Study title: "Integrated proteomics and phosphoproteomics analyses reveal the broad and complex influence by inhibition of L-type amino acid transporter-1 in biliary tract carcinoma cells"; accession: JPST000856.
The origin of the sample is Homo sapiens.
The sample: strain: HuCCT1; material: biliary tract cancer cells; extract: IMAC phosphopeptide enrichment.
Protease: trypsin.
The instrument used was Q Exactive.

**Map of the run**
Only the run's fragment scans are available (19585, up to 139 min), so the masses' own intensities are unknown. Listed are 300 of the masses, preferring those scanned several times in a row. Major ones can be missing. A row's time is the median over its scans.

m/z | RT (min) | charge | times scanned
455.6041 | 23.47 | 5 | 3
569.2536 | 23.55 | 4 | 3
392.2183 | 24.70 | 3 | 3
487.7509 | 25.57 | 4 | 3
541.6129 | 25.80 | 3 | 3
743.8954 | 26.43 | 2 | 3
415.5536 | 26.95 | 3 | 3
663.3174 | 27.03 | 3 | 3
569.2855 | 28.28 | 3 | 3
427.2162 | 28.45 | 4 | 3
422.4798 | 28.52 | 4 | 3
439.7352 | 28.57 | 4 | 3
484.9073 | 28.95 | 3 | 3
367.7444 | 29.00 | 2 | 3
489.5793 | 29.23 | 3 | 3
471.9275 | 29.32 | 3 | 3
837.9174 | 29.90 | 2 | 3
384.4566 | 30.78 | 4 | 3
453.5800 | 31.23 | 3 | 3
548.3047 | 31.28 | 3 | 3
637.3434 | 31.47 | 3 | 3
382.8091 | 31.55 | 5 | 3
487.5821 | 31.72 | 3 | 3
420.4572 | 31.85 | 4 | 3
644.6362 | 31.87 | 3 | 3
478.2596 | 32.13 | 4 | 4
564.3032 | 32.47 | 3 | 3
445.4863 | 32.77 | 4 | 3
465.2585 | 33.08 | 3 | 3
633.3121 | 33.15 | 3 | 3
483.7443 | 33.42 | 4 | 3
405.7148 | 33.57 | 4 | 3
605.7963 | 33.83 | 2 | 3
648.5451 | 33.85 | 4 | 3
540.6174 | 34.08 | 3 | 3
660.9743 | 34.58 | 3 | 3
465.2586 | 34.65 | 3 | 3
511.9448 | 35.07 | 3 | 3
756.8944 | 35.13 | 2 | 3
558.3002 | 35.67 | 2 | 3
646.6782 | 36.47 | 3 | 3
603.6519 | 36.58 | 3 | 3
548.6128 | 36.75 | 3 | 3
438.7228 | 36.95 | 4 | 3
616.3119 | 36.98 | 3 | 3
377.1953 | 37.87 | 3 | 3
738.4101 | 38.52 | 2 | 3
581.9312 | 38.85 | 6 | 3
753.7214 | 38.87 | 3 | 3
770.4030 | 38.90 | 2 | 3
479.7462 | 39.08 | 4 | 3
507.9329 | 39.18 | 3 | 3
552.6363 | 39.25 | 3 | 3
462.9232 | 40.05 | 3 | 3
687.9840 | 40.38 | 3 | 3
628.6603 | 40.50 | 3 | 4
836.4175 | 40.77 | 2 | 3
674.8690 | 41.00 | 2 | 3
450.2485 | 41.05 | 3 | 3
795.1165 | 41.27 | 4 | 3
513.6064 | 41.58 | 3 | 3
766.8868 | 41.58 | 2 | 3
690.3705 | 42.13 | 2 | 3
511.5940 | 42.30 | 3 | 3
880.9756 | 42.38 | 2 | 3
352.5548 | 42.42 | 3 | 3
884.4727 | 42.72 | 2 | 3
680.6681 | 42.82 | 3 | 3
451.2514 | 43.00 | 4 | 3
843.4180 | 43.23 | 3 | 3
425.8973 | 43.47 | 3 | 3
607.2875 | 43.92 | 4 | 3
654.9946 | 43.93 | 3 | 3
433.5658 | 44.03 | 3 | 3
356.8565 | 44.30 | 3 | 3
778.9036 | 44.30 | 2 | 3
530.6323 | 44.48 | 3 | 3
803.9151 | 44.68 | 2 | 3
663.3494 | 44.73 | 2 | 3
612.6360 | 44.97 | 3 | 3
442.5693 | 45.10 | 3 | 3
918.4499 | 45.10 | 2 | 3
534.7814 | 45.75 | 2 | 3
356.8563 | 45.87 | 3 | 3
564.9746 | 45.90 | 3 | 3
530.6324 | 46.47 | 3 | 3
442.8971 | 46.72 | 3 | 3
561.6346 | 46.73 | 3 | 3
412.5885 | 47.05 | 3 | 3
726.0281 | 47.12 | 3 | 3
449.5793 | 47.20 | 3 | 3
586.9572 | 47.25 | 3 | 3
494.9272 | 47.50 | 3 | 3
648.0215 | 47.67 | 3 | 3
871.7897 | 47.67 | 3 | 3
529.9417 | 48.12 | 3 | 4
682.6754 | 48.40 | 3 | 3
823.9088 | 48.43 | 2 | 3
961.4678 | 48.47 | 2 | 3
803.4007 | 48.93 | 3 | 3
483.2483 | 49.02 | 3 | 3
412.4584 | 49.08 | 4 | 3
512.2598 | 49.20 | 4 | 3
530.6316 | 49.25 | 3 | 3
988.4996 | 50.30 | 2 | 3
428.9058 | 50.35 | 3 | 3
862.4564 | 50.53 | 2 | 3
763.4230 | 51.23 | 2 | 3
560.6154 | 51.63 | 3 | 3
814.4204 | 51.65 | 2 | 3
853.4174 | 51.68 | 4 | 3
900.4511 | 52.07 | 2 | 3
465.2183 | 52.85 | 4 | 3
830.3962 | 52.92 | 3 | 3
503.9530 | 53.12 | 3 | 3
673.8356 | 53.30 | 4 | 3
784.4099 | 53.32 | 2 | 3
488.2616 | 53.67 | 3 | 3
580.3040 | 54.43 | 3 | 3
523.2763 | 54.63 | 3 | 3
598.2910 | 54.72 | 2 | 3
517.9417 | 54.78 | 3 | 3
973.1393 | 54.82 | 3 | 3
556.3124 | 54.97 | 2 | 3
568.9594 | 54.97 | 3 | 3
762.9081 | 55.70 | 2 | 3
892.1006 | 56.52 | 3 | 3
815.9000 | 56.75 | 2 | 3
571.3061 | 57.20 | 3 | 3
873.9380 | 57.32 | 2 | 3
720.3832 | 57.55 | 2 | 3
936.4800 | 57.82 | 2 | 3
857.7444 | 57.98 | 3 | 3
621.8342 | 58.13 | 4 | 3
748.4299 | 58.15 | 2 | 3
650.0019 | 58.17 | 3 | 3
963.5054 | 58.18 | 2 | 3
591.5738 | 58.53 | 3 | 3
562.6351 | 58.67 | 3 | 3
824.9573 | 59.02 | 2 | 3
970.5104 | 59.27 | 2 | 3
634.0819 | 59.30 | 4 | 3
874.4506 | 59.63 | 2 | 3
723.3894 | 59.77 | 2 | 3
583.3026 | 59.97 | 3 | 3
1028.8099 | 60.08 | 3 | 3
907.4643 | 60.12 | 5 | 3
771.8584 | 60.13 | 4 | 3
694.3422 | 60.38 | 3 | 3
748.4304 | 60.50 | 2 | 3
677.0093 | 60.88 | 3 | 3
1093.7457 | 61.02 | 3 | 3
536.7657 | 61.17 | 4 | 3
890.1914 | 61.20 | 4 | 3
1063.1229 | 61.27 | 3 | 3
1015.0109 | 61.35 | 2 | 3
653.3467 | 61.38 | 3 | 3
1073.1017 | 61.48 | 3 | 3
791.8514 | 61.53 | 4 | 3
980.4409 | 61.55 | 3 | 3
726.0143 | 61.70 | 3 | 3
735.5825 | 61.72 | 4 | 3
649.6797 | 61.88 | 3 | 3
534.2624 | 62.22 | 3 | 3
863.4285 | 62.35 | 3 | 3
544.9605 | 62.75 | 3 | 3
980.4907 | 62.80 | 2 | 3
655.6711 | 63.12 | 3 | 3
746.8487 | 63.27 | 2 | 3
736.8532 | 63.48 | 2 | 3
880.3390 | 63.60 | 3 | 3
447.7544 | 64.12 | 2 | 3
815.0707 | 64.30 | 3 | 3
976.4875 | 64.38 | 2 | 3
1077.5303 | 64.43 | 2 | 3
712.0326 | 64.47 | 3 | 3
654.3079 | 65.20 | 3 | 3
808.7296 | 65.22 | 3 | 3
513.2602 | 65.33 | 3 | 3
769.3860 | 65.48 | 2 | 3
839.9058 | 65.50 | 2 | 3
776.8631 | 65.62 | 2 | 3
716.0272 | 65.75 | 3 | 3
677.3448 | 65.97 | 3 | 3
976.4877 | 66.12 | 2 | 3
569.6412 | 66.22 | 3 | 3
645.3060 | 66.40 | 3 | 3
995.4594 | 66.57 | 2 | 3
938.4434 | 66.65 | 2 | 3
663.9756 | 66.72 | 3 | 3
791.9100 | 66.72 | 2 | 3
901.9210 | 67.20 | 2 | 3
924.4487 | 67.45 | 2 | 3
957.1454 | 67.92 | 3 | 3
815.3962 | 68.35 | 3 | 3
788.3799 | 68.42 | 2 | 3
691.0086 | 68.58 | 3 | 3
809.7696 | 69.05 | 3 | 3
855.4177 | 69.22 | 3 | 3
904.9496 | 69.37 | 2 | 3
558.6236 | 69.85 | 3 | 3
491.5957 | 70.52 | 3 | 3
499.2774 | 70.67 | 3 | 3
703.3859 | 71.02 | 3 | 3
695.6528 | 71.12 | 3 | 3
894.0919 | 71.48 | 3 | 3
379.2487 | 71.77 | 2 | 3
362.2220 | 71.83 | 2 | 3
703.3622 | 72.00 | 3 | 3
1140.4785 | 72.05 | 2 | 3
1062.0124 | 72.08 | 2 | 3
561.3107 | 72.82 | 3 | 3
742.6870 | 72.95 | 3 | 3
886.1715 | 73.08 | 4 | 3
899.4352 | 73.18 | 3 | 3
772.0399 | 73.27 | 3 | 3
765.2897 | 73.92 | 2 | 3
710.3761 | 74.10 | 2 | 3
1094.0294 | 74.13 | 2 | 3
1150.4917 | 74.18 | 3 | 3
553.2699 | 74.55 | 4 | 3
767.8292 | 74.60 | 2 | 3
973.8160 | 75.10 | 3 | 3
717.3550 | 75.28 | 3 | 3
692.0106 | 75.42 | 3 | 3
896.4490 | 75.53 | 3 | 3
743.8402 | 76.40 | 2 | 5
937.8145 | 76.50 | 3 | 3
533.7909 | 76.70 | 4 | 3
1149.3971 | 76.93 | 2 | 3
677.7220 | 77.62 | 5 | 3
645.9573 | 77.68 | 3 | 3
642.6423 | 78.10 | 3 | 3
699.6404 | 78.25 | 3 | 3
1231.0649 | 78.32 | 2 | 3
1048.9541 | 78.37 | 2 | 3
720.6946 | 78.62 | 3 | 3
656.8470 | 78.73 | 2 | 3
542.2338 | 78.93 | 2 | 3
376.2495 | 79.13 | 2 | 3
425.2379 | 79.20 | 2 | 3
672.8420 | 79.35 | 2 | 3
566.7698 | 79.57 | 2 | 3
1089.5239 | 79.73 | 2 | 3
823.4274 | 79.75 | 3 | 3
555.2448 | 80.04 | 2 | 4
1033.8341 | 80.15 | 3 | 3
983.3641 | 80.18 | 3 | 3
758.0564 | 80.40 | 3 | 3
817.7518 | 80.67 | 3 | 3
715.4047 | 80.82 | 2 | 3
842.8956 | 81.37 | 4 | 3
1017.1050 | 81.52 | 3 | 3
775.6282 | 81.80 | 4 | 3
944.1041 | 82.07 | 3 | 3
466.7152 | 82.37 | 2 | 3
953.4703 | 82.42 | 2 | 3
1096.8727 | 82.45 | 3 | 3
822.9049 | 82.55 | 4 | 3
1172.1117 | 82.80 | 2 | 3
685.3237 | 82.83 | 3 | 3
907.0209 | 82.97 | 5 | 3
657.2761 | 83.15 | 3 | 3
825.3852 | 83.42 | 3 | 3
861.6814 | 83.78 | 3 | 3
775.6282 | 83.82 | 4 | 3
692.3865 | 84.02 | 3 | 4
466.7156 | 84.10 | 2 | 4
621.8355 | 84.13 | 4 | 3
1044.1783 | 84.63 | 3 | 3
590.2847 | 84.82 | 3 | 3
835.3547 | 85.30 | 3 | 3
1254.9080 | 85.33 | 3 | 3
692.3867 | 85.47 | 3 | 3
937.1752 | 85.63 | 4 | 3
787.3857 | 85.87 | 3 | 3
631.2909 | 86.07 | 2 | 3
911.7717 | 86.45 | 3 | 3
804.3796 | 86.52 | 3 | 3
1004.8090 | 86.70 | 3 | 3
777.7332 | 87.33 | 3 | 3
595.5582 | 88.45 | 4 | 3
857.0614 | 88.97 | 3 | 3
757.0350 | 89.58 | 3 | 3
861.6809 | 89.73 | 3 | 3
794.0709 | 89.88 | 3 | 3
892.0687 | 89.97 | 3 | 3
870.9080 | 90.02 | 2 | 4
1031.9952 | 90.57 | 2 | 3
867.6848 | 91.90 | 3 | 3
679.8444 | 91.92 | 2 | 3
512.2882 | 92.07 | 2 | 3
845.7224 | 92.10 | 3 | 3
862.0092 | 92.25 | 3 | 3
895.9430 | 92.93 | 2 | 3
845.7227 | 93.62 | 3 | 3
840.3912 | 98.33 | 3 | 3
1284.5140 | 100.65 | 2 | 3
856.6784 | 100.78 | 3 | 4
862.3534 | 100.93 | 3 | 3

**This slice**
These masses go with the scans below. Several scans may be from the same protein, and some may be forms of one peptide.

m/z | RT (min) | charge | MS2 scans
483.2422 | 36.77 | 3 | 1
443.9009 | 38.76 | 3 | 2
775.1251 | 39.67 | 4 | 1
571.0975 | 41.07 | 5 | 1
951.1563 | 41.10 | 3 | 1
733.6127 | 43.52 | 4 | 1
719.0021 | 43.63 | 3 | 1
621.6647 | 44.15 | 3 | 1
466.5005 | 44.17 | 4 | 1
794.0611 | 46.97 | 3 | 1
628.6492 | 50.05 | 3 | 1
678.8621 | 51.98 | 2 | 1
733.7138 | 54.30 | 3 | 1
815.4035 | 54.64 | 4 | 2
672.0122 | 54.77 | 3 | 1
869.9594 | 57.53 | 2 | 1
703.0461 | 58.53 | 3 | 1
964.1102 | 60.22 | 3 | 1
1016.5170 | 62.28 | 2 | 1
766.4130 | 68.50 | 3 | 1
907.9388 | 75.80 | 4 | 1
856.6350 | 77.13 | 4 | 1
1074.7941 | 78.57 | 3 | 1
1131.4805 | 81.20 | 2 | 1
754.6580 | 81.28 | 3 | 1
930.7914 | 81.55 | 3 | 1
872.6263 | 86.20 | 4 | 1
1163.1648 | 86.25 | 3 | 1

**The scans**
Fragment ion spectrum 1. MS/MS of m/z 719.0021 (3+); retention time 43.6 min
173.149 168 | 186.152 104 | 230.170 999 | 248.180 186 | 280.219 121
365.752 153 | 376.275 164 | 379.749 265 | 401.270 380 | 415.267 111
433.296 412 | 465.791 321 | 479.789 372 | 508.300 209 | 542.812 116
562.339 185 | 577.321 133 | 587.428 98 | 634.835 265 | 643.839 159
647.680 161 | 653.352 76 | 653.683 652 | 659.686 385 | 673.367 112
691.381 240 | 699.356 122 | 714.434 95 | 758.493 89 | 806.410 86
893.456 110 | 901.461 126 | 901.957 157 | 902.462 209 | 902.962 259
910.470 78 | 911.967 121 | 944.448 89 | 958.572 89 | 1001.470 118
Peptide: [+229.1629]-K[+229.1629]GNAEGS[+79.9663]S[+79.9663]DEEGK[+229.1629] (0.99)
Matched peaks: 230.170 is intact tag, 433.296 is y2, 479.789 is b5++, 379.749 is b3++, 691.381 is y4, 508.300 is b6++, 562.339 is y3, 376.275 is y1, 542.812 is b7-H3PO4++, 673.367 is y4-H2O, 415.267 is b4++, 587.428 is b1, 958.572 is b5, 758.493 is b3, 806.410 is y5

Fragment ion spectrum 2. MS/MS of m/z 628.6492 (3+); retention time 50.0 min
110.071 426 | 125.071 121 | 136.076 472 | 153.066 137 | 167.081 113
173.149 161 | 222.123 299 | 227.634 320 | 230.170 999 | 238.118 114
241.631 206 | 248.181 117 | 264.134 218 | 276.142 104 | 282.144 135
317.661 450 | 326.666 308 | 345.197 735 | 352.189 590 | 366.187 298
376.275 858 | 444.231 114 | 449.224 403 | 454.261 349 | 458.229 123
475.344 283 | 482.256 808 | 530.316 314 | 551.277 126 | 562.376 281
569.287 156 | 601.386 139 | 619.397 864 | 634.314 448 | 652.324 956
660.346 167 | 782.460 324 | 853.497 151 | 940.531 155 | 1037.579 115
Peptide: [+229.1629]-DHST[+79.9663]PPSAYGSVK[+229.1629] (0.85); alternatively [+229.1629]-DHS[+79.9663]TPPSAYGSVK[+229.1629] (0.10)
Positional isomers that this scan does not fully resolve.
Matched peaks, assuming the first: 230.170 is intact tag, 652.324 is b4-H3PO4, 619.397 is y4, 376.275 is y1, 482.256 is b2, 345.197 is b1, 136.076 is immonium Y, 110.071 is immonium H, 454.261 is a2, 782.460 is y5, 326.666 is b4-H3PO4++, 475.344 is y2, 562.376 is y3, 264.134 is PPS-H2O internal, 241.631 is b2++, 569.287 is b3, 940.531 is y7, 853.497 is y6, 601.386 is y4-H2O, 282.144 is PPS internal, 551.277 is b3-H2O, 1037.579 is y8, 276.142 is b3-H2O++

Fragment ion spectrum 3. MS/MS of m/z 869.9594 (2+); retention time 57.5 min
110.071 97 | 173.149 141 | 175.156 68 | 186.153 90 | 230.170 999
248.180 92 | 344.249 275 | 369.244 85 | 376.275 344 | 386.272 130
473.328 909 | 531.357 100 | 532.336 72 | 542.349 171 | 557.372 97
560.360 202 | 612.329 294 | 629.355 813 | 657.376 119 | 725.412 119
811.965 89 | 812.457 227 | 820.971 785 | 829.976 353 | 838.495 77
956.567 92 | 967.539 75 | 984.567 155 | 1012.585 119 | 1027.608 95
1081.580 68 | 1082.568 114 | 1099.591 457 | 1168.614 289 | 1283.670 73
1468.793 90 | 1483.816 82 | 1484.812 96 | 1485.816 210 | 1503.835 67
Peptide: [+229.1629]-RAGDLLEDS[+79.9663]PK[+229.1629] (0.99)
Matched peaks: 230.170 is intact tag, 473.328 is y2, 629.355 is b4, 820.971 is precursor-H3PO4++, 1099.591 is b8, 376.275 is y1, 612.329 is b4-NH3, 1168.614 is b9-H3PO4, 542.349 is y3-H3PO4, 984.567 is b7, 386.272 is b1, 1012.585 is y7-H3PO4, 657.376 is y4-H3PO4, 725.412 is b5-NH3, 1082.568 is b8-NH3, 956.567 is a7, 838.495 is b6-NH3, 967.539 is b7-NH3, 1081.580 is b8-H2O

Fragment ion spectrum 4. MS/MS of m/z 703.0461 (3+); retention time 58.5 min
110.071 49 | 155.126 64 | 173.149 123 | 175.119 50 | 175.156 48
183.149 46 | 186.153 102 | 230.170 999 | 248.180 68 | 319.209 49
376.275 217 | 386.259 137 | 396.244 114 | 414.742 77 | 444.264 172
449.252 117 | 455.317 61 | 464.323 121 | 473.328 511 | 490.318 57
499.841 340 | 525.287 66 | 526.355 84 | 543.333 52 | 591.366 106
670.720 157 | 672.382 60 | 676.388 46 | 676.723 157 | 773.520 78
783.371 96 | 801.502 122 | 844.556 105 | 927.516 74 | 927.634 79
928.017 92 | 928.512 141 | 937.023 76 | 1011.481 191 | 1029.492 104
Peptide: [+229.1629]-PS[+79.9663]EEEIDAPK[+229.1629]PK[+229.1629] (0.99)
Matched peaks: 230.170 is intact tag, 473.328 is y2, 499.841 is y5++, 376.275 is y1, 1011.481 is b7-H3PO4, 464.323 is y4++, 396.244 is b2-H3PO4, 783.371 is b5-H3PO4, 526.355 is APK[+229.1629] internal, 927.634 is y4, 525.287 is b3-H3PO4, 455.317 is y2-H2O

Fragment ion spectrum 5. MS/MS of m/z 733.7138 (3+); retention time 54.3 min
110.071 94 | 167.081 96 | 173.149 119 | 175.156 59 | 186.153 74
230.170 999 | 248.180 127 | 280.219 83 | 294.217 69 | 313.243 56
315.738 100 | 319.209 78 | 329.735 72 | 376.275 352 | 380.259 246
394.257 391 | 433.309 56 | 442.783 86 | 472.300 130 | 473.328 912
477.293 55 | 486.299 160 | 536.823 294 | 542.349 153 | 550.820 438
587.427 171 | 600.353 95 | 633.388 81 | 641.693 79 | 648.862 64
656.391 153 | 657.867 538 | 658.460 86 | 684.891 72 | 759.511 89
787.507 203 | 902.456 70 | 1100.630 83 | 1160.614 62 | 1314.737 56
Peptide: [+229.1629]-K[+229.1629]AEPSEVDMNS[+79.9663]PK[+229.1629] (0.99)
Matched peaks: 230.170 is intact tag, 473.328 is y2, 657.867 is b8++, 550.820 is b6++, 394.257 is b3++, 376.275 is y1, 787.507 is b3, 587.427 is b1, 486.299 is b5++, 542.349 is y3-H3PO4, 656.391 is y4-H3PO4, 600.353 is b7++, 759.511 is a3, 442.783 is b4++, 658.460 is b2, 1100.630 is b6, 329.735 is b2++, 902.456 is y6-H3PO4, 294.217 is b1++, 648.862 is b8-H2O++, 1314.737 is b8, 477.293 is b5-H2O++

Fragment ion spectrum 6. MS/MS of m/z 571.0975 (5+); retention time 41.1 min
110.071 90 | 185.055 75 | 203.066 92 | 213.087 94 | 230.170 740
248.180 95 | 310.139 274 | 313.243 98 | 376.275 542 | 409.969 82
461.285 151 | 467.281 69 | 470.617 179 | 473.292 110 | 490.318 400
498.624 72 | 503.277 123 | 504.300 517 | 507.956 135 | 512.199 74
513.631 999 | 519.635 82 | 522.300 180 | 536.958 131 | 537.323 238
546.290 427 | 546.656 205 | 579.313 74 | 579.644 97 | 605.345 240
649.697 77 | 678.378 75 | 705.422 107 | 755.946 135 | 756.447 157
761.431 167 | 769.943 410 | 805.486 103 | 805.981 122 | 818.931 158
Peptide: [+229.1629]-K[+229.1629]RPSRS[+79.9663]QEEVPPDSDDNK[+229.1629] (0.45); alternatively [+229.1629]-K[+229.1629]RPS[+79.9663]RSQEEVPPDSDDNK[+229.1629] (0.45)
Positional isomers that this scan does not fully resolve.
Matched peaks, assuming the first: 230.170 is intact tag, 376.275 is y1, 546.290 is b9+++, 769.943 is b9-H3PO4++, 490.318 is y2, 310.139 is PPD internal, 605.345 is y3, 818.931 is b9++, 503.277 is b8+++, 473.292 is y2-NH3, 705.422 is b8-H3PO4++, 579.644 is b10+++ M+1, 512.199 is PPDSD internal, 579.313 is b10+++

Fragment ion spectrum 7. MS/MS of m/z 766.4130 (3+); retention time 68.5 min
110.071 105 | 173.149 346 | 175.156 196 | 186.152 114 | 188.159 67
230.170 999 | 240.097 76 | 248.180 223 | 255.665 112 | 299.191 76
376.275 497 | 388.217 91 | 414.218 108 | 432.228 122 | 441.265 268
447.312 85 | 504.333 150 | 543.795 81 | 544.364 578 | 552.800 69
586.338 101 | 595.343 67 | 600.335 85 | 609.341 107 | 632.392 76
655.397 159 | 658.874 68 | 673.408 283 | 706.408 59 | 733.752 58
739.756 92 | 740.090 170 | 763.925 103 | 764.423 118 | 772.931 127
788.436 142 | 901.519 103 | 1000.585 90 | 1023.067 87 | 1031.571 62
Peptide: [+229.1629]-S[+79.9663]DEEGK[+229.1629]LVIDEPAK[+229.1629] (0.99)
Matched peaks: 230.170 is intact tag, 544.364 is y3, 376.275 is y1, 673.408 is y4, 655.397 is y4-H2O, 788.436 is y5, 764.423 is b10-H3PO4++ M+1, 414.218 is b2-H3PO4, 763.925 is b10-H3PO4++, 901.519 is y6, 1000.585 is y7, 600.335 is b7-H3PO4++, 447.312 is y2, 543.795 is b6-H3PO4++, 706.408 is b9-H3PO4++, 733.752 is precursor-H3PO4+++

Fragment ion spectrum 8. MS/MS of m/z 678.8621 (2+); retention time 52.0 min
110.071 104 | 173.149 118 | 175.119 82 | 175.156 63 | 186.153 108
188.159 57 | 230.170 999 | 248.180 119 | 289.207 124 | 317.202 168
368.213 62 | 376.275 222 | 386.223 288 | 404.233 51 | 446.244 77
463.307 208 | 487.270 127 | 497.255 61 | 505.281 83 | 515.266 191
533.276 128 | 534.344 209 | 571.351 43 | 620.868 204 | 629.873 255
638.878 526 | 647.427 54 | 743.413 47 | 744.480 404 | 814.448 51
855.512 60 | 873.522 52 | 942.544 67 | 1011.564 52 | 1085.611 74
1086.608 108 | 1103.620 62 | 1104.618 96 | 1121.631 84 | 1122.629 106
Peptide: [+229.1629]-T[+79.9663]SDPLASK[+229.1629] (0.50); alternatively [+229.1629]-TS[+79.9663]DPLASK[+229.1629] (0.45)
Positional isomers that this scan does not fully resolve.
Matched peaks, assuming the first: 230.170 is intact tag, 744.480 is y5, 629.873 is precursor-H3PO4++, 376.275 is y1, 534.344 is y3, 463.307 is y2, 515.266 is b3-H3PO4, 647.427 is y4

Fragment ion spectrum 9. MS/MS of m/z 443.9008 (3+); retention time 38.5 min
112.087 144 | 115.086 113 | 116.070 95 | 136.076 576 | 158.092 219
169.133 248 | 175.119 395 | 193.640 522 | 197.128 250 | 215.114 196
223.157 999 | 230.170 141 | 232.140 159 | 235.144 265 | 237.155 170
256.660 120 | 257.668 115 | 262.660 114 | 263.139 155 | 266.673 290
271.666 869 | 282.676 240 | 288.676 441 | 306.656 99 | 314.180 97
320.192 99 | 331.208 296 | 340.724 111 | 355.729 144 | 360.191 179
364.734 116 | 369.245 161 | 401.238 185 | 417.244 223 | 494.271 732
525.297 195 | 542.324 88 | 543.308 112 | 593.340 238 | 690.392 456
Peptide: [+229.1629]-RSS[+79.9663]PVYVGR (0.95)
Matched peaks: 271.666 is b3-H3PO4++, 494.271 is y4, 136.076 is immonium Y, 193.640 is b1++, 690.392 is y6, 175.119 is y1, 331.208 is y3, 235.144 is VY-CO internal, 197.128 is PV internal, 169.133 is PV-CO internal, 593.340 is y5, 158.092 is y1-NH3, 215.114 is y2-NH3, 360.191 is PVY internal, 237.155 is b2++, 232.140 is y2, 263.139 is VY internal, 112.087 is immonium R-NH3, 230.170 is intact tag, 320.192 is b4-H3PO4++, 314.180 is y3-NH3, 542.324 is b3-H3PO4

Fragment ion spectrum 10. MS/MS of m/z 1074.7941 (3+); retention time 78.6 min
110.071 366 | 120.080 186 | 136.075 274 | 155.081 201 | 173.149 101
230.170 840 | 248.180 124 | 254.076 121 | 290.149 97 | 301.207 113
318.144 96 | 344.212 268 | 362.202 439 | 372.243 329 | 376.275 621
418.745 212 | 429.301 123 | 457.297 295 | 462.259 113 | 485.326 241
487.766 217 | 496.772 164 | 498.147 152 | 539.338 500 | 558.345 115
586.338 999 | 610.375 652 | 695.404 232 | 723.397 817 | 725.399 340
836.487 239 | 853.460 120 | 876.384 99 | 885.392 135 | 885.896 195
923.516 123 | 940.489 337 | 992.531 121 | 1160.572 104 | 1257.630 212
Peptide: [+229.1629]-NLEHLSS[+79.9663]FS[+79.9663]SDEDDPGYSQDAYK[+229.1629] (0.45); alternatively [+229.1629]-NLEHLSS[+79.9663]FSS[+79.9663]DEDDPGYSQDAYK[+229.1629] (0.45)
Positional isomers that this scan does not fully resolve.
Matched peaks, assuming the first: 586.338 is b3, 230.170 is intact tag, 723.397 is b4, 610.375 is y3, 376.275 is y1, 539.338 is y2, 362.202 is b4++, 110.071 is immonium H, 725.399 is y4, 940.489 is y6, 457.297 is b2, 136.075 is immonium Y, 344.212 is b1, 836.487 is b5, 695.404 is a4, 418.745 is b5++, 1257.630 is y9, 155.081 is PG internal, 120.080 is immonium F, 496.772 is b7-H3PO4++, 429.301 is a2, 923.516 is b6, 992.531 is b7-H3PO4, 853.460 is y5, 558.345 is a3, 462.259 is b6++, 1160.572 is y8, 318.144 is PGY internal

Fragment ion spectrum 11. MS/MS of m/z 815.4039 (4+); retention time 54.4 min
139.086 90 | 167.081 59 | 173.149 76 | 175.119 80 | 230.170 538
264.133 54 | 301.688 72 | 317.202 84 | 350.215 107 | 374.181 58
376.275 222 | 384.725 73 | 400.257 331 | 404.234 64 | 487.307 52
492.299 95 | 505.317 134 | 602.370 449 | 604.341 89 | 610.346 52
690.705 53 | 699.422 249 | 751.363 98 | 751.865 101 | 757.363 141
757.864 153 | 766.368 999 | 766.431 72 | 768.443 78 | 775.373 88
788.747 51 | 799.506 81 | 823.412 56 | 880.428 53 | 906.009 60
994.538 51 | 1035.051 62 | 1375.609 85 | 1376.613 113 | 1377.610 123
Peptide: [+229.1629]-EK[+229.1629]T[+79.9663]PSPK[+229.1629]EEDEEPES[+79.9663]PPEK[+229.1629] (0.65); alternatively [+229.1629]-EK[+229.1629]TPS[+79.9663]PK[+229.1629]EEDEEPES[+79.9663]PPEK[+229.1629] (0.30)
Positional isomers that this scan does not fully resolve.
Matched peaks, assuming the first: 230.170 is intact tag, 602.370 is y3, 400.257 is b3-H3PO4++, 699.422 is y4, 376.275 is y1, 505.317 is y2, 350.215 is y4++, 492.299 is b5-H3PO4++, 799.506 is b3-H3PO4, 768.443 is b7++, 384.725 is y5-H3PO4++, 301.688 is y3++, 1035.051 is b12-H3PO4++, 906.009 is b10-H3PO4++, 487.307 is y2-H2O, 994.538 is b4

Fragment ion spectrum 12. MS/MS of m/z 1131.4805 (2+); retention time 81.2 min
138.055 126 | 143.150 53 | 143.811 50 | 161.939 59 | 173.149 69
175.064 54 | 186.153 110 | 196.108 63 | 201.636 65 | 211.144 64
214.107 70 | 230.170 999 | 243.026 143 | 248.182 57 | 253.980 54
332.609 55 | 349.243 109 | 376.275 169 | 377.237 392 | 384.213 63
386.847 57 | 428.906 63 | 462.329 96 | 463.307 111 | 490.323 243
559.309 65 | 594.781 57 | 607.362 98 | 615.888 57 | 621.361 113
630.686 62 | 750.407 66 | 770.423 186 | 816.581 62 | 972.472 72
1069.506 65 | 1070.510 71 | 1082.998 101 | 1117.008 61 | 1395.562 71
Peptide: [+229.1629]-FLMEDDDDS[+79.9663]DYGSSK[+229.1629] (0.99)
Matched peaks: 230.170 is intact tag, 377.237 is b1, 490.323 is b2, 770.423 is y5, 376.275 is y1, 621.361 is b3, 463.307 is y2, 349.243 is a1, 607.362 is y4, 462.329 is a2, 1070.510 is y8-H3PO4 M+1, 750.407 is b4, 1069.506 is y8-H3PO4

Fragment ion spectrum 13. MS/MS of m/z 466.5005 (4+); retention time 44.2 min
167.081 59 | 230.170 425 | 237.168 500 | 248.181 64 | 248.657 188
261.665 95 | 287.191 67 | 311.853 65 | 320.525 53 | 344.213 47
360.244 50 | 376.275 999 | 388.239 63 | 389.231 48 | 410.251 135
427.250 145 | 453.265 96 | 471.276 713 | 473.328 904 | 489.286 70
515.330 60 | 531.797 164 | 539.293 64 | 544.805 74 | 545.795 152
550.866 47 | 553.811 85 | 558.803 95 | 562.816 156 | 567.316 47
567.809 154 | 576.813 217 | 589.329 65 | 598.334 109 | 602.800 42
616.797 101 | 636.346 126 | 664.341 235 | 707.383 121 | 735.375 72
Peptide: [+229.1629]-GTTPPRSPEAS[+79.9663]PK[+229.1629] (0.60); alternatively [+229.1629]-GTTPPRS[+79.9663]PEASPK[+229.1629] (0.30); alternatively [+229.1629]-GTT[+79.9663]PPRSPEASPK[+229.1629] (0.05)
Positional isomers that this scan does not fully resolve.
Matched peaks, assuming the first: 376.275 is y1, 473.328 is y2, 471.276 is b3-H2O, 237.168 is y2++, 230.170 is intact tag, 664.341 is PPRSPE internal, 576.813 is b9++, 567.809 is b9-H2O++, 489.286 is b3, 287.191 is b1, 388.239 is b2, 360.244 is a2

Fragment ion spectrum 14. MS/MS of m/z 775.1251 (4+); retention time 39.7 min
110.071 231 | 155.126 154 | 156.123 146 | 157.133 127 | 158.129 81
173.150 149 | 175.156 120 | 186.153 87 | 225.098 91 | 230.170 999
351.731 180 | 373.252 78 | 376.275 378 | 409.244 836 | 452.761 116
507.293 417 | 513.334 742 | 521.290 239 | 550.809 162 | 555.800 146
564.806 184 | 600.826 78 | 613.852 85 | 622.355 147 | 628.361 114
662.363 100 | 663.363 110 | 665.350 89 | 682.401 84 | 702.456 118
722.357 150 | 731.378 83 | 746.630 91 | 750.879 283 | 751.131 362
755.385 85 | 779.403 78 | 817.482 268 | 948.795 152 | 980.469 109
Peptide: [+229.1629]-K[+229.1629]DDSHSAEDS[+79.9663]EDEK[+229.1629]EDHK[+229.1629] (0.95)
Matched peaks: 230.170 is intact tag, 409.244 is b3++, 513.334 is y2, 376.275 is y1, 817.482 is b3, 521.290 is b5++, 110.071 is immonium H, 564.806 is b6++, 351.731 is b2++, 722.357 is b9++, 622.355 is y6++, 555.800 is b6-H2O++, 702.456 is b2, 452.761 is b4++, 628.361 is y3, 225.098 is SH internal, 731.378 is EDEK[+229.1629] internal

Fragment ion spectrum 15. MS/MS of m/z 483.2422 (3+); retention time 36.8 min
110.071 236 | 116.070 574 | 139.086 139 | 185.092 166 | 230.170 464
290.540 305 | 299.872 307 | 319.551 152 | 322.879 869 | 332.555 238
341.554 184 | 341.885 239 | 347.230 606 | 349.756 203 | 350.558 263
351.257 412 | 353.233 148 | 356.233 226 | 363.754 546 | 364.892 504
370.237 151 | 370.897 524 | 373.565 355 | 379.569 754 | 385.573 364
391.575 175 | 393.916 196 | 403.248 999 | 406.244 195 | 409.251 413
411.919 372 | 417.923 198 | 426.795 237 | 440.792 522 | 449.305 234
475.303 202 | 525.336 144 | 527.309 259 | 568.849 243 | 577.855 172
Peptide: [+229.1629]-K[+229.1629]RPGST[+79.9663]S[+79.9663]P (0.45); alternatively [+229.1629]-K[+229.1629]RPGS[+79.9663]TS[+79.9663]P (0.40)
Positional isomers that this scan does not fully resolve.
Matched peaks, assuming the first: 116.070 is y1, 363.754 is b2-NH3++, 440.792 is b4-NH3++, 230.170 is intact tag, 449.305 is b4++, 185.092 is y2-H3PO4

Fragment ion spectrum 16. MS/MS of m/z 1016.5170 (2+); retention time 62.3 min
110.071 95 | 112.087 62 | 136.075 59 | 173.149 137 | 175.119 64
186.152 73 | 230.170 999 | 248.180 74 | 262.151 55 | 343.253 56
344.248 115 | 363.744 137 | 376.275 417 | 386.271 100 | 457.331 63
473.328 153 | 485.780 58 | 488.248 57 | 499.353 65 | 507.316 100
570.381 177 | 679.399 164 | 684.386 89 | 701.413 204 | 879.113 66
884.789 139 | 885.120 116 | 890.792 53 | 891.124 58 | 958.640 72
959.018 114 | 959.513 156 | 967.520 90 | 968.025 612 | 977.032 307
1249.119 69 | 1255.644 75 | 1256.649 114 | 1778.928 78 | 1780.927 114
Peptide: [+229.1629]-LRSDAGLES[+79.9663]DTAMK[+229.1629] (0.90)
Matched peaks: 230.170 is intact tag, 376.275 is y1, 701.413 is b4, 679.399 is y4, 1256.649 is b10-H3PO4 M+1, 507.316 is y2, 967.520 is precursor-H3PO4++, 684.386 is b4-NH3, 1255.644 is b10-H3PO4, 499.353 is b2, 112.087 is immonium R-NH3, 343.253 is b1

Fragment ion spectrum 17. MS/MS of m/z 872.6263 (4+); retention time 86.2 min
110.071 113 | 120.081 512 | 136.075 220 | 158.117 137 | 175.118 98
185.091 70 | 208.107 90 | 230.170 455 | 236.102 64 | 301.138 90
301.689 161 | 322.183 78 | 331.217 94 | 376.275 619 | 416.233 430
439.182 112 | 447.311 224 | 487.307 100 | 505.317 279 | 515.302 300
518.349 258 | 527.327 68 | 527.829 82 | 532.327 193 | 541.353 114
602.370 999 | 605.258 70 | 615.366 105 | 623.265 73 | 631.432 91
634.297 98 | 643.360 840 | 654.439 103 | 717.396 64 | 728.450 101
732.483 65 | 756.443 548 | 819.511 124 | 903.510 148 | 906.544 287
Peptide: [+229.1629]-ADVQLFMDDDSYSHHS[+79.9663]GLEY[+79.9663]ADPEK[+229.1629] (0.10); alternatively [+229.1629]-ADVQLFMDDDS[+79.9663]YSHHS[+79.9663]GLEYADPEK[+229.1629] (0.10); alternatively [+229.1629]-ADVQLFMDDDS[+79.9663]YSHHSGLEY[+79.9663]ADPEK[+229.1629] (0.10); alternatively [+229.1629]-ADVQLFMDDDSYS[+79.9663]HHS[+79.9663]GLEYADPEK[+229.1629] (0.10)
Positional isomers that this scan does not fully resolve.
Matched peaks, assuming the first: 602.370 is y3, 643.360 is b4, 376.275 is y1, 756.443 is b5, 120.081 is immonium F, 230.170 is intact tag, 416.233 is b2, 515.302 is b3, 505.317 is y2, 136.075 is immonium Y, 301.689 is y3++, 903.510 is b6, 110.071 is immonium H, 615.366 is a4, 728.450 is a5, 487.307 is a3, 717.396 is y4

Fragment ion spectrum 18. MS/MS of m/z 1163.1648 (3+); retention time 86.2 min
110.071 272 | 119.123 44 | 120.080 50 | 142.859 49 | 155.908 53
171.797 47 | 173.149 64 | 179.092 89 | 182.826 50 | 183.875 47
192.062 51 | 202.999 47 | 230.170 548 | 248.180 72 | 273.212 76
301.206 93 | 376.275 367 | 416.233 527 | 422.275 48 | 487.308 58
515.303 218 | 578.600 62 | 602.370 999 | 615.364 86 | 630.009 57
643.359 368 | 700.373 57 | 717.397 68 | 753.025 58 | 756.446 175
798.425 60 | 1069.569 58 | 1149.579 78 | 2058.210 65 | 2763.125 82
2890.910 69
Peptide: [+229.1629]-ADVQLFMDDDS[+79.9663]YSHHS[+79.9663]GLEYADPEK[+229.1629] (0.20); alternatively [+229.1629]-ADVQLFMDDDSYSHHS[+79.9663]GLEY[+79.9663]ADPEK[+229.1629] (0.15); alternatively [+229.1629]-ADVQLFMDDDSYS[+79.9663]HHS[+79.9663]GLEYADPEK[+229.1629] (0.10); alternatively [+229.1629]-ADVQLFMDDDS[+79.9663]YSHHSGLEY[+79.9663]ADPEK[+229.1629] (0.10)
Positional isomers that this scan does not fully resolve.
Matched peaks, assuming the first: 602.370 is y3, 230.170 is intact tag, 416.233 is b2, 643.359 is b4, 376.275 is y1, 110.071 is immonium H, 515.303 is b3, 756.446 is b5, 301.206 is b1, 615.364 is a4, 1149.579 is b8, 273.212 is a1, 717.397 is y4, 487.308 is a3, 700.373 is y4-NH3, 120.080 is immonium F

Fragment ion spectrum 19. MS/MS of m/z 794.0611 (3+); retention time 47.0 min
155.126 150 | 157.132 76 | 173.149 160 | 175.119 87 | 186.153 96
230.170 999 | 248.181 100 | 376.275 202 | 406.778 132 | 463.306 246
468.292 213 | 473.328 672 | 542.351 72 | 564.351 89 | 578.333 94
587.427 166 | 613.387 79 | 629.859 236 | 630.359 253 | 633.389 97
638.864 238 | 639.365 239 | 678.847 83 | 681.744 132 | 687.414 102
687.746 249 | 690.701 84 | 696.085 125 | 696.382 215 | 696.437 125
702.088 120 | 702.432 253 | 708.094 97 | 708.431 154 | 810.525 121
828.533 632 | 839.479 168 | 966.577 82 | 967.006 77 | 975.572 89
Peptide: [+229.1629]-K[+229.1629]GTT[+79.9663]PPRS[+79.9663]PEAS[+79.9663]PK[+229.1629] (0.70); alternatively [+229.1629]-K[+229.1629]GT[+79.9663]TPPRS[+79.9663]PEAS[+79.9663]PK[+229.1629] (0.10)
Positional isomers that this scan does not fully resolve.
Matched peaks, assuming the first: 230.170 is intact tag, 473.328 is y2, 828.533 is b4-H3PO4, 630.359 is b7-NH3++, 463.306 is b5-H3PO4++, 639.365 is b7++ M+1, 638.864 is b7++, 629.859 is b7-H2O++, 376.275 is y1, 839.479 is y6-H3PO4, 587.427 is b1, 678.847 is y10-H3PO4++, 613.387 is y4-H3PO4, 542.351 is y3-H3PO4

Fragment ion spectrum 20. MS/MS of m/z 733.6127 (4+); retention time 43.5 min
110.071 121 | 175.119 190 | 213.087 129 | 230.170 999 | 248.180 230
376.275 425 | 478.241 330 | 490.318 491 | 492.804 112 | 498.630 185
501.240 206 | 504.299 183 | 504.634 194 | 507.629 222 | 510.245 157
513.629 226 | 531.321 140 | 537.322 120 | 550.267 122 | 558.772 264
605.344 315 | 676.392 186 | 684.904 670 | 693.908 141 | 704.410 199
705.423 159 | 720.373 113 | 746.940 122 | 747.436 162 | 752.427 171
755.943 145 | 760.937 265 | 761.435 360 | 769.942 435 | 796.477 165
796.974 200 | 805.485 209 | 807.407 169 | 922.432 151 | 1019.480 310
Peptide: [+229.1629]-K[+229.1629]RPS[+79.9663]RS[+79.9663]QEEVPPDSDDNK[+229.1629] (0.98)
Matched peaks: 230.170 is intact tag, 490.318 is y2, 376.275 is y1, 605.344 is y3, 1019.480 is y7, 558.772 is y8++, 501.240 is y7-H2O++, 807.407 is y5, 510.245 is y7++, 922.432 is y6, 720.373 is y4

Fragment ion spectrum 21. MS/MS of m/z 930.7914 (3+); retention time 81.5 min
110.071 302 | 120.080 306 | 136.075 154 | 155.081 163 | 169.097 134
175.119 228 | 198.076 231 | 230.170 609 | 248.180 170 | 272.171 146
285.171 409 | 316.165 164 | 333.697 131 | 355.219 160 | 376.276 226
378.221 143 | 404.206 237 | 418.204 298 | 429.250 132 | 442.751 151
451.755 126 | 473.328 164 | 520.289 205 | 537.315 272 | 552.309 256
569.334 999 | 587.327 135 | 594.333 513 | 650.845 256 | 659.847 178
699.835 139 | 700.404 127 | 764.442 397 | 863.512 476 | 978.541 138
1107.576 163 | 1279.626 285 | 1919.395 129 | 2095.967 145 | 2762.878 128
Peptide: [+229.1629]-RNS[+79.9663]PAFLSTDLGDEDVGLGPPAPR (0.99)
Matched peaks: 569.334 is b3-H3PO4, 230.170 is intact tag, 594.333 is y6, 863.512 is y9, 285.171 is b3-H3PO4++, 764.442 is y8, 120.080 is immonium F, 418.204 is b5++, 1279.626 is y13, 537.315 is y5, 650.845 is b10-H3PO4++, 175.119 is y1, 520.289 is y5-NH3, 316.165 is PAF internal, 1107.576 is y11, 155.081 is GP internal, 442.751 is b6-H3PO4++, 272.171 is y2, 699.835 is b10++, 978.541 is y10, 169.097 is PA internal, 429.250 is PAFL internal, 333.697 is b4-H3PO4++

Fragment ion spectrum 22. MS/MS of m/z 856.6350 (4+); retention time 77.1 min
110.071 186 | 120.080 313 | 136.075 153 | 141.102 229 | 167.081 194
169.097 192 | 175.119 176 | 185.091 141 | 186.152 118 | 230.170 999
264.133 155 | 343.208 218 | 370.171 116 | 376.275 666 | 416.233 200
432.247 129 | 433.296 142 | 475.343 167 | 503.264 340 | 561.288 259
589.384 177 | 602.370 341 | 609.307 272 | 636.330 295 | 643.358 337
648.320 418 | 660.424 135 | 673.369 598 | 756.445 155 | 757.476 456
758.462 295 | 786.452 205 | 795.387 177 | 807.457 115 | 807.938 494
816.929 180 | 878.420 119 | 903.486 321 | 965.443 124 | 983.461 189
Peptide: [+229.1629]-ADVQLFM[+15.9949]DDDSYSHHSGLEY[+79.9663]ADPEK[+229.1629] (0.25); alternatively [+229.1629]-ADVQLFM[+15.9949]DDDSY[+79.9663]SHHSGLEYADPEK[+229.1629] (0.10); alternatively [+229.1629]-ADVQLFM[+15.9949]DDDSYSHHS[+79.9663]GLEYADPEK[+229.1629] (0.10); alternatively [+229.1629]-ADVQLFM[+15.9949]DDDS[+79.9663]YSHHSGLEYADPEK[+229.1629] (0.05)
Positional isomers that this scan does not fully resolve.
Matched peaks, assuming the first: 230.170 is intact tag, 376.275 is y1, 602.370 is y3, 643.358 is b4, 120.080 is immonium F, 416.233 is b2, 110.071 is immonium H, 756.445 is b5, 136.075 is immonium Y

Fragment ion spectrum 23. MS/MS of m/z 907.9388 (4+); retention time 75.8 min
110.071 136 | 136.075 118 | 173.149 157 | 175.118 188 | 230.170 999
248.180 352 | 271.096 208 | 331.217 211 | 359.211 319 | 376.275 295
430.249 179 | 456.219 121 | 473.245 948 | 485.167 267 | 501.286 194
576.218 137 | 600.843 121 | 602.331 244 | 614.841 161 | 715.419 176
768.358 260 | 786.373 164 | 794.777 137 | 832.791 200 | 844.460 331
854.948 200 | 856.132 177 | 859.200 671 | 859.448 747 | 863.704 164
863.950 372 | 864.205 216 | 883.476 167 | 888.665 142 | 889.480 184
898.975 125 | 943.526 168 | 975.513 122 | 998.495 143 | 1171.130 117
Peptide: [+229.1629]-EAATLEVERPLPMEVEK[+229.1629]NS[+79.9663]T[+79.9663]PSEPGSGR (0.75); alternatively [+229.1629]-EAATLEVERPLPMEVEK[+229.1629]NST[+79.9663]PS[+79.9663]EPGSGR (0.10)
Positional isomers that this scan does not fully resolve.
Matched peaks, assuming the first: 230.170 is intact tag, 473.245 is y5, 844.460 is b6, 359.211 is b1, 768.358 is y8-H2O, 602.331 is b4, 331.217 is a1, 501.286 is b3, 175.118 is y1, 430.249 is b2, 715.419 is b5, 943.526 is b7, 786.373 is y8, 614.841 is b9++, 456.219 is y5-NH3

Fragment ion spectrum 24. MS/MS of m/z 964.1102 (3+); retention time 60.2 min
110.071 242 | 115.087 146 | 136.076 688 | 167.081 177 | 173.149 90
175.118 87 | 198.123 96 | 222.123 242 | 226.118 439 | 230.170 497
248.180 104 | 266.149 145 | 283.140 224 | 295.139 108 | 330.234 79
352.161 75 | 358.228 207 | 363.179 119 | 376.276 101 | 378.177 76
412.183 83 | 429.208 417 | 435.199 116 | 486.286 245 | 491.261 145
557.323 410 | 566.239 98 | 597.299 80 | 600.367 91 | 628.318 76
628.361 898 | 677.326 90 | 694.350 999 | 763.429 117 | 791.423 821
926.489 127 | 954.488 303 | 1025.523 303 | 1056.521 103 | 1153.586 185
Peptide: [+229.1629]-QQAAYYAQTS[+79.9663]PQGMPQHPPAPQGQ (0.85); alternatively [+229.1629]-QQAAYYAQT[+79.9663]SPQGMPQHPPAPQGQ (0.15)
Positional isomers that this scan does not fully resolve.
Matched peaks, assuming the first: 694.350 is y7, 628.361 is b4, 791.423 is b5, 136.076 is immonium Y, 230.170 is intact tag, 226.118 is PQ internal, 429.208 is y4, 557.323 is b3, 1025.523 is b7, 954.488 is b6, 486.286 is b2, 110.071 is immonium H, 283.140 is PQG internal, 358.228 is b1, 1153.586 is b8, 491.261 is PPAPQ internal, 266.149 is PPA internal, 926.489 is a6, 363.179 is PQH internal, 763.429 is a5, 1056.521 is y10, 198.123 is PQ-CO internal, 600.367 is a4, 677.326 is y7-NH3, 412.183 is y4-NH3, 597.299 is y6, 330.234 is a1, 628.318 is PQHPPA internal

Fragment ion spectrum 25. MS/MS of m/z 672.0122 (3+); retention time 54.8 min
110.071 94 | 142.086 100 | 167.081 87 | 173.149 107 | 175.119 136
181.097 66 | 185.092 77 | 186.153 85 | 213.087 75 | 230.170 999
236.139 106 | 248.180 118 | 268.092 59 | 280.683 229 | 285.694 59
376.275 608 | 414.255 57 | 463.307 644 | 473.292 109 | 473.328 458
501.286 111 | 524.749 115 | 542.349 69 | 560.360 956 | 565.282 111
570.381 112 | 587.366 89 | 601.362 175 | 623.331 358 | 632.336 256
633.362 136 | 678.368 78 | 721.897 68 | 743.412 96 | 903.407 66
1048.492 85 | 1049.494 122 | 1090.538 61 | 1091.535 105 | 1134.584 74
Peptide: [+229.1629]-M[+15.9949]RQIASNSPGS[+79.9663]SPK[+229.1629] (0.25); alternatively [+229.1629]-M[+15.9949]RQIASNS[+79.9663]PGSSPK[+229.1629] (0.25); alternatively [+229.1629]-M[+15.9949]RQIAS[+79.9663]NSPGSSPK[+229.1629] (0.05)
Positional isomers that this scan does not fully resolve.
Matched peaks, assuming the first: 230.170 is intact tag, 560.360 is y3, 376.275 is y1, 473.328 is y2, 280.683 is y3++, 633.362 is a3, 542.349 is y3-H2O

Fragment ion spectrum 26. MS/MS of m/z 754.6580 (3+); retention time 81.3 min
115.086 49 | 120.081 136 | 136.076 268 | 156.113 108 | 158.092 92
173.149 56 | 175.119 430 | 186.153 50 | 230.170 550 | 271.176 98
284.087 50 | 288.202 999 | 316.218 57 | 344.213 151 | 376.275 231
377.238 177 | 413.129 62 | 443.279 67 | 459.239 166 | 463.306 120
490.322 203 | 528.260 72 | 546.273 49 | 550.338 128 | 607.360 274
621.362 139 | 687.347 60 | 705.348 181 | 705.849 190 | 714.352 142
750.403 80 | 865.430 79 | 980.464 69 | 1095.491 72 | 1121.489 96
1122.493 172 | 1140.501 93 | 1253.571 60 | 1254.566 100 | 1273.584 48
Same neutral mass as scan 12, at another charge and at about the same time. Shared peaks include that scan's b1, b2, b3, b4, y1, y2 and y4.
Peptide: [+229.1629]-FLMEDDDDS[+79.9663]DYGSSK[+229.1629] (0.50); alternatively [+229.1629]-FLMEDDDDSDY[+79.9663]GSSK[+229.1629] (0.50)
Positional isomers that this scan does not fully resolve.
Matched peaks, assuming the first: 230.170 is intact tag, 607.360 is y4, 136.076 is immonium Y, 376.275 is y1, 490.322 is b2, 377.238 is b1, 621.362 is b3, 120.081 is immonium F, 550.338 is y3, 463.306 is y2, 750.403 is b4, 865.430 is b5, 1095.491 is b7, 980.464 is b6

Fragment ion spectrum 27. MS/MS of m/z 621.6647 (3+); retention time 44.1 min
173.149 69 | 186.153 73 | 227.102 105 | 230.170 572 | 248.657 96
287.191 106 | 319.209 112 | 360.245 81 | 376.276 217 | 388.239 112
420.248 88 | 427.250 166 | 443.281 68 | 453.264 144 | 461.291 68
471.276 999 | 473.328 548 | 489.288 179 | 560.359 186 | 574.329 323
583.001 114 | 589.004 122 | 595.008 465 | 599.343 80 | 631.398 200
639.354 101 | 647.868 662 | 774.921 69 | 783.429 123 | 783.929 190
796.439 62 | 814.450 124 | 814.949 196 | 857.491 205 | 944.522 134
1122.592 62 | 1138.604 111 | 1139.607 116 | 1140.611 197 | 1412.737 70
Peptide: [+229.1629]-GTT[+79.9663]PPRSPEASPK[+229.1629] (0.90); alternatively [+229.1629]-GTTPPRS[+79.9663]PEASPK[+229.1629] (0.10)
Positional isomers that this scan does not fully resolve.
Matched peaks, assuming the first: 471.276 is b3-H3PO4, 647.868 is y10++, 230.170 is intact tag, 473.328 is y2, 376.276 is y1, 857.491 is y6, 631.398 is y4, 560.359 is y3, 944.522 is y7, 589.004 is precursor-H3PO4+++, 388.239 is b2, 287.191 is b1, 227.102 is PE internal, 639.354 is y10-NH3++, 420.248 is y6-H2O++, 360.245 is a2, 599.343 is y9++

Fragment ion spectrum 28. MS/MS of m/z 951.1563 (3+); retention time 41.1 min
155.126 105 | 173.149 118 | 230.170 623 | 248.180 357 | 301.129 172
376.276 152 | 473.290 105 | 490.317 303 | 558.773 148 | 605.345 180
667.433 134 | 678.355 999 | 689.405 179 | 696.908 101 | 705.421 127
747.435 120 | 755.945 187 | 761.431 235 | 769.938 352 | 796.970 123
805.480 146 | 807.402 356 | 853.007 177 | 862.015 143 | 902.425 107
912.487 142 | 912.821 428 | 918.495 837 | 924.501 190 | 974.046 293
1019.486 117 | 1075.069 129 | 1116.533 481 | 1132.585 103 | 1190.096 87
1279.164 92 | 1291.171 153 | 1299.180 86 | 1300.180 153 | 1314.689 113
Compared with scan 20, this peptide measures about 79.97 Da lighter. Shared peaks include that scan's y1, y2, y3, y5, y7 and y8++.
Peptide: [+229.1629]-K[+229.1629]RPSRS[+79.9663]QEEVPPDSDDNK[+229.1629] (0.55); alternatively [+229.1629]-K[+229.1629]RPS[+79.9663]RSQEEVPPDSDDNK[+229.1629] (0.35)
Positional isomers that this scan does not fully resolve.
Matched peaks, assuming the first: 918.495 is precursor-H3PO4+++, 230.170 is intact tag, 1116.533 is y8, 807.402 is y5, 769.938 is b9-H3PO4++, 490.317 is y2, 974.046 is b13-H3PO4++, 605.345 is y3, 376.276 is y1, 558.773 is y8++, 1075.069 is b15-H3PO4++, 705.421 is b8-H3PO4++, 1019.486 is y7, 473.290 is y2-NH3, 1132.585 is b16-H3PO4++

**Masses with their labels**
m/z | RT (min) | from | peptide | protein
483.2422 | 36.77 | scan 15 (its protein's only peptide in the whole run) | [+229.1629]-K[+229.1629]RPGST[+79.9663]S[+79.9663]P (site uncertain) | WDR74 (rests on one peptide)
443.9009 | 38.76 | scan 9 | [+229.1629]-RSS[+79.9663]PVYVGR | TGM2
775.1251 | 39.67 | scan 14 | [+229.1629]-K[+229.1629]DDSHSAEDS[+79.9663]EDEK[+229.1629]EDHK[+229.1629] | NUCKS1
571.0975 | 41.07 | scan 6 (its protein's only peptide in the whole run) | [+229.1629]-K[+229.1629]RPSRS[+79.9663]QEEVPPDSDDNK[+229.1629] (site uncertain) | INF2 (rests on one peptide)
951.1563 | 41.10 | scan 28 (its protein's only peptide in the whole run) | [+229.1629]-K[+229.1629]RPSRS[+79.9663]QEEVPPDSDDNK[+229.1629] (site uncertain) | INF2 (rests on one peptide)
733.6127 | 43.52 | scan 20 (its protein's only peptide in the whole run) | [+229.1629]-K[+229.1629]RPS[+79.9663]RS[+79.9663]QEEVPPDSDDNK[+229.1629] | INF2 (rests on one peptide)
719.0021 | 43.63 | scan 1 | [+229.1629]-K[+229.1629]GNAEGS[+79.9663]S[+79.9663]DEEGK[+229.1629] | HDGF
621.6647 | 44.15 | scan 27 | [+229.1629]-GTT[+79.9663]PPRSPEASPK[+229.1629] (site uncertain) | JPH1
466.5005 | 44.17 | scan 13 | [+229.1629]-GTTPPRSPEAS[+79.9663]PK[+229.1629] (site uncertain) | JPH1
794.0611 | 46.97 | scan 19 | [+229.1629]-K[+229.1629]GTT[+79.9663]PPRS[+79.9663]PEAS[+79.9663]PK[+229.1629] (site uncertain) | JPH1
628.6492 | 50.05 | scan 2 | [+229.1629]-DHST[+79.9663]PPSAYGSVK[+229.1629] (site uncertain) | ANXA2 (or a close relative)
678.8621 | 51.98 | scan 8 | [+229.1629]-T[+79.9663]SDPLASK[+229.1629] (site uncertain) | QSER1
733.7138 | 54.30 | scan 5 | [+229.1629]-K[+229.1629]AEPSEVDMNS[+79.9663]PK[+229.1629] | DDX21
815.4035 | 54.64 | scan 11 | [+229.1629]-EK[+229.1629]T[+79.9663]PSPK[+229.1629]EEDEEPES[+79.9663]PPEK[+229.1629] (site uncertain) | NUCKS1
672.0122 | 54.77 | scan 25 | [+229.1629]-M[+15.9949]RQIASNSPGS[+79.9663]SPK[+229.1629] (only a guess) | TANC1, if the peptide is right
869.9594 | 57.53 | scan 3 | [+229.1629]-RAGDLLEDS[+79.9663]PK[+229.1629] | HDGF
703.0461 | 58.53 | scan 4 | [+229.1629]-PS[+79.9663]EEEIDAPK[+229.1629]PK[+229.1629] | DDX21
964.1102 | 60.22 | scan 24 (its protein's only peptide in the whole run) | [+229.1629]-QQAAYYAQTS[+79.9663]PQGMPQHPPAPQGQ (site uncertain) | FUBP1 (rests on one peptide)
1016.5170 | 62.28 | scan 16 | [+229.1629]-LRSDAGLES[+79.9663]DTAMK[+229.1629] | DDX21
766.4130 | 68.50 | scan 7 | [+229.1629]-S[+79.9663]DEEGK[+229.1629]LVIDEPAK[+229.1629] | HDGF
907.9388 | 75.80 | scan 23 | [+229.1629]-EAATLEVERPLPMEVEK[+229.1629]NS[+79.9663]T[+79.9663]PSEPGSGR (site uncertain) | HDGF
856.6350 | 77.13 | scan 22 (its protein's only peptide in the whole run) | [+229.1629]-ADVQLFM[+15.9949]DDDSYSHHSGLEY[+79.9663]ADPEK[+229.1629] (only a guess) | CAV2, if the peptide is right (rests on one peptide)
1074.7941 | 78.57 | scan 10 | [+229.1629]-NLEHLSS[+79.9663]FS[+79.9663]SDEDDPGYSQDAYK[+229.1629] (site uncertain) | QSER1
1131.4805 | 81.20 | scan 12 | [+229.1629]-FLMEDDDDS[+79.9663]DYGSSK[+229.1629] | NUCKS1
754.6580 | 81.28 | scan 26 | [+229.1629]-FLMEDDDDS[+79.9663]DYGSSK[+229.1629] (site uncertain) | NUCKS1
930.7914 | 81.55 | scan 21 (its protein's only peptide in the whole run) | [+229.1629]-RNS[+79.9663]PAFLSTDLGDEDVGLGPPAPR | SHANK2 (rests on one peptide)
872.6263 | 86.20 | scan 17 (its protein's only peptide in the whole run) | [+229.1629]-ADVQLFMDDDSYSHHS[+79.9663]GLEY[+79.9663]ADPEK[+229.1629] (only a guess) | CAV2, if the peptide is right (rests on one peptide)
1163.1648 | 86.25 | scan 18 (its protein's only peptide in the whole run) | [+229.1629]-ADVQLFMDDDS[+79.9663]YSHHS[+79.9663]GLEYADPEK[+229.1629] (only a guess) | CAV2, if the peptide is right (rests on one peptide)

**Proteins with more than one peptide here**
- Scans 1, 3, 7 and 23: 4 peptides of Hepatoma-derived growth factor (HDGF, P51858). These scans cover residues 126-146, 157-167 and 181-208 of its 240 residues.
- Scans 4, 5 and 16: 3 peptides of Nucleolar RNA helicase 2 (DDX21, Q9NR30). These scans cover residues 5-18, 61-73 and 120-131 of its 783 residues.
- Scans 8 and 10: 2 peptides of Glutamine and serine-rich protein 1 (QSER1, Q2KHR3). These scans cover residues 1222-1244 and 1467-1474 of its 1735 residues.
- Scans 11, 12, 14 and 26: 3 peptides of Nuclear ubiquitous casein and cyclin-dependent kinase substrate 1 (NUCKS1, Q9H1E3). These scans cover residues 70-87, 136-150 and 200-218 of its 243 residues.
- Scans 13, 19 and 27: 2 peptides of Junctophilin-1 (JPH1, Q9HDC5). These scans cover residues 458-471 of its 661 residues.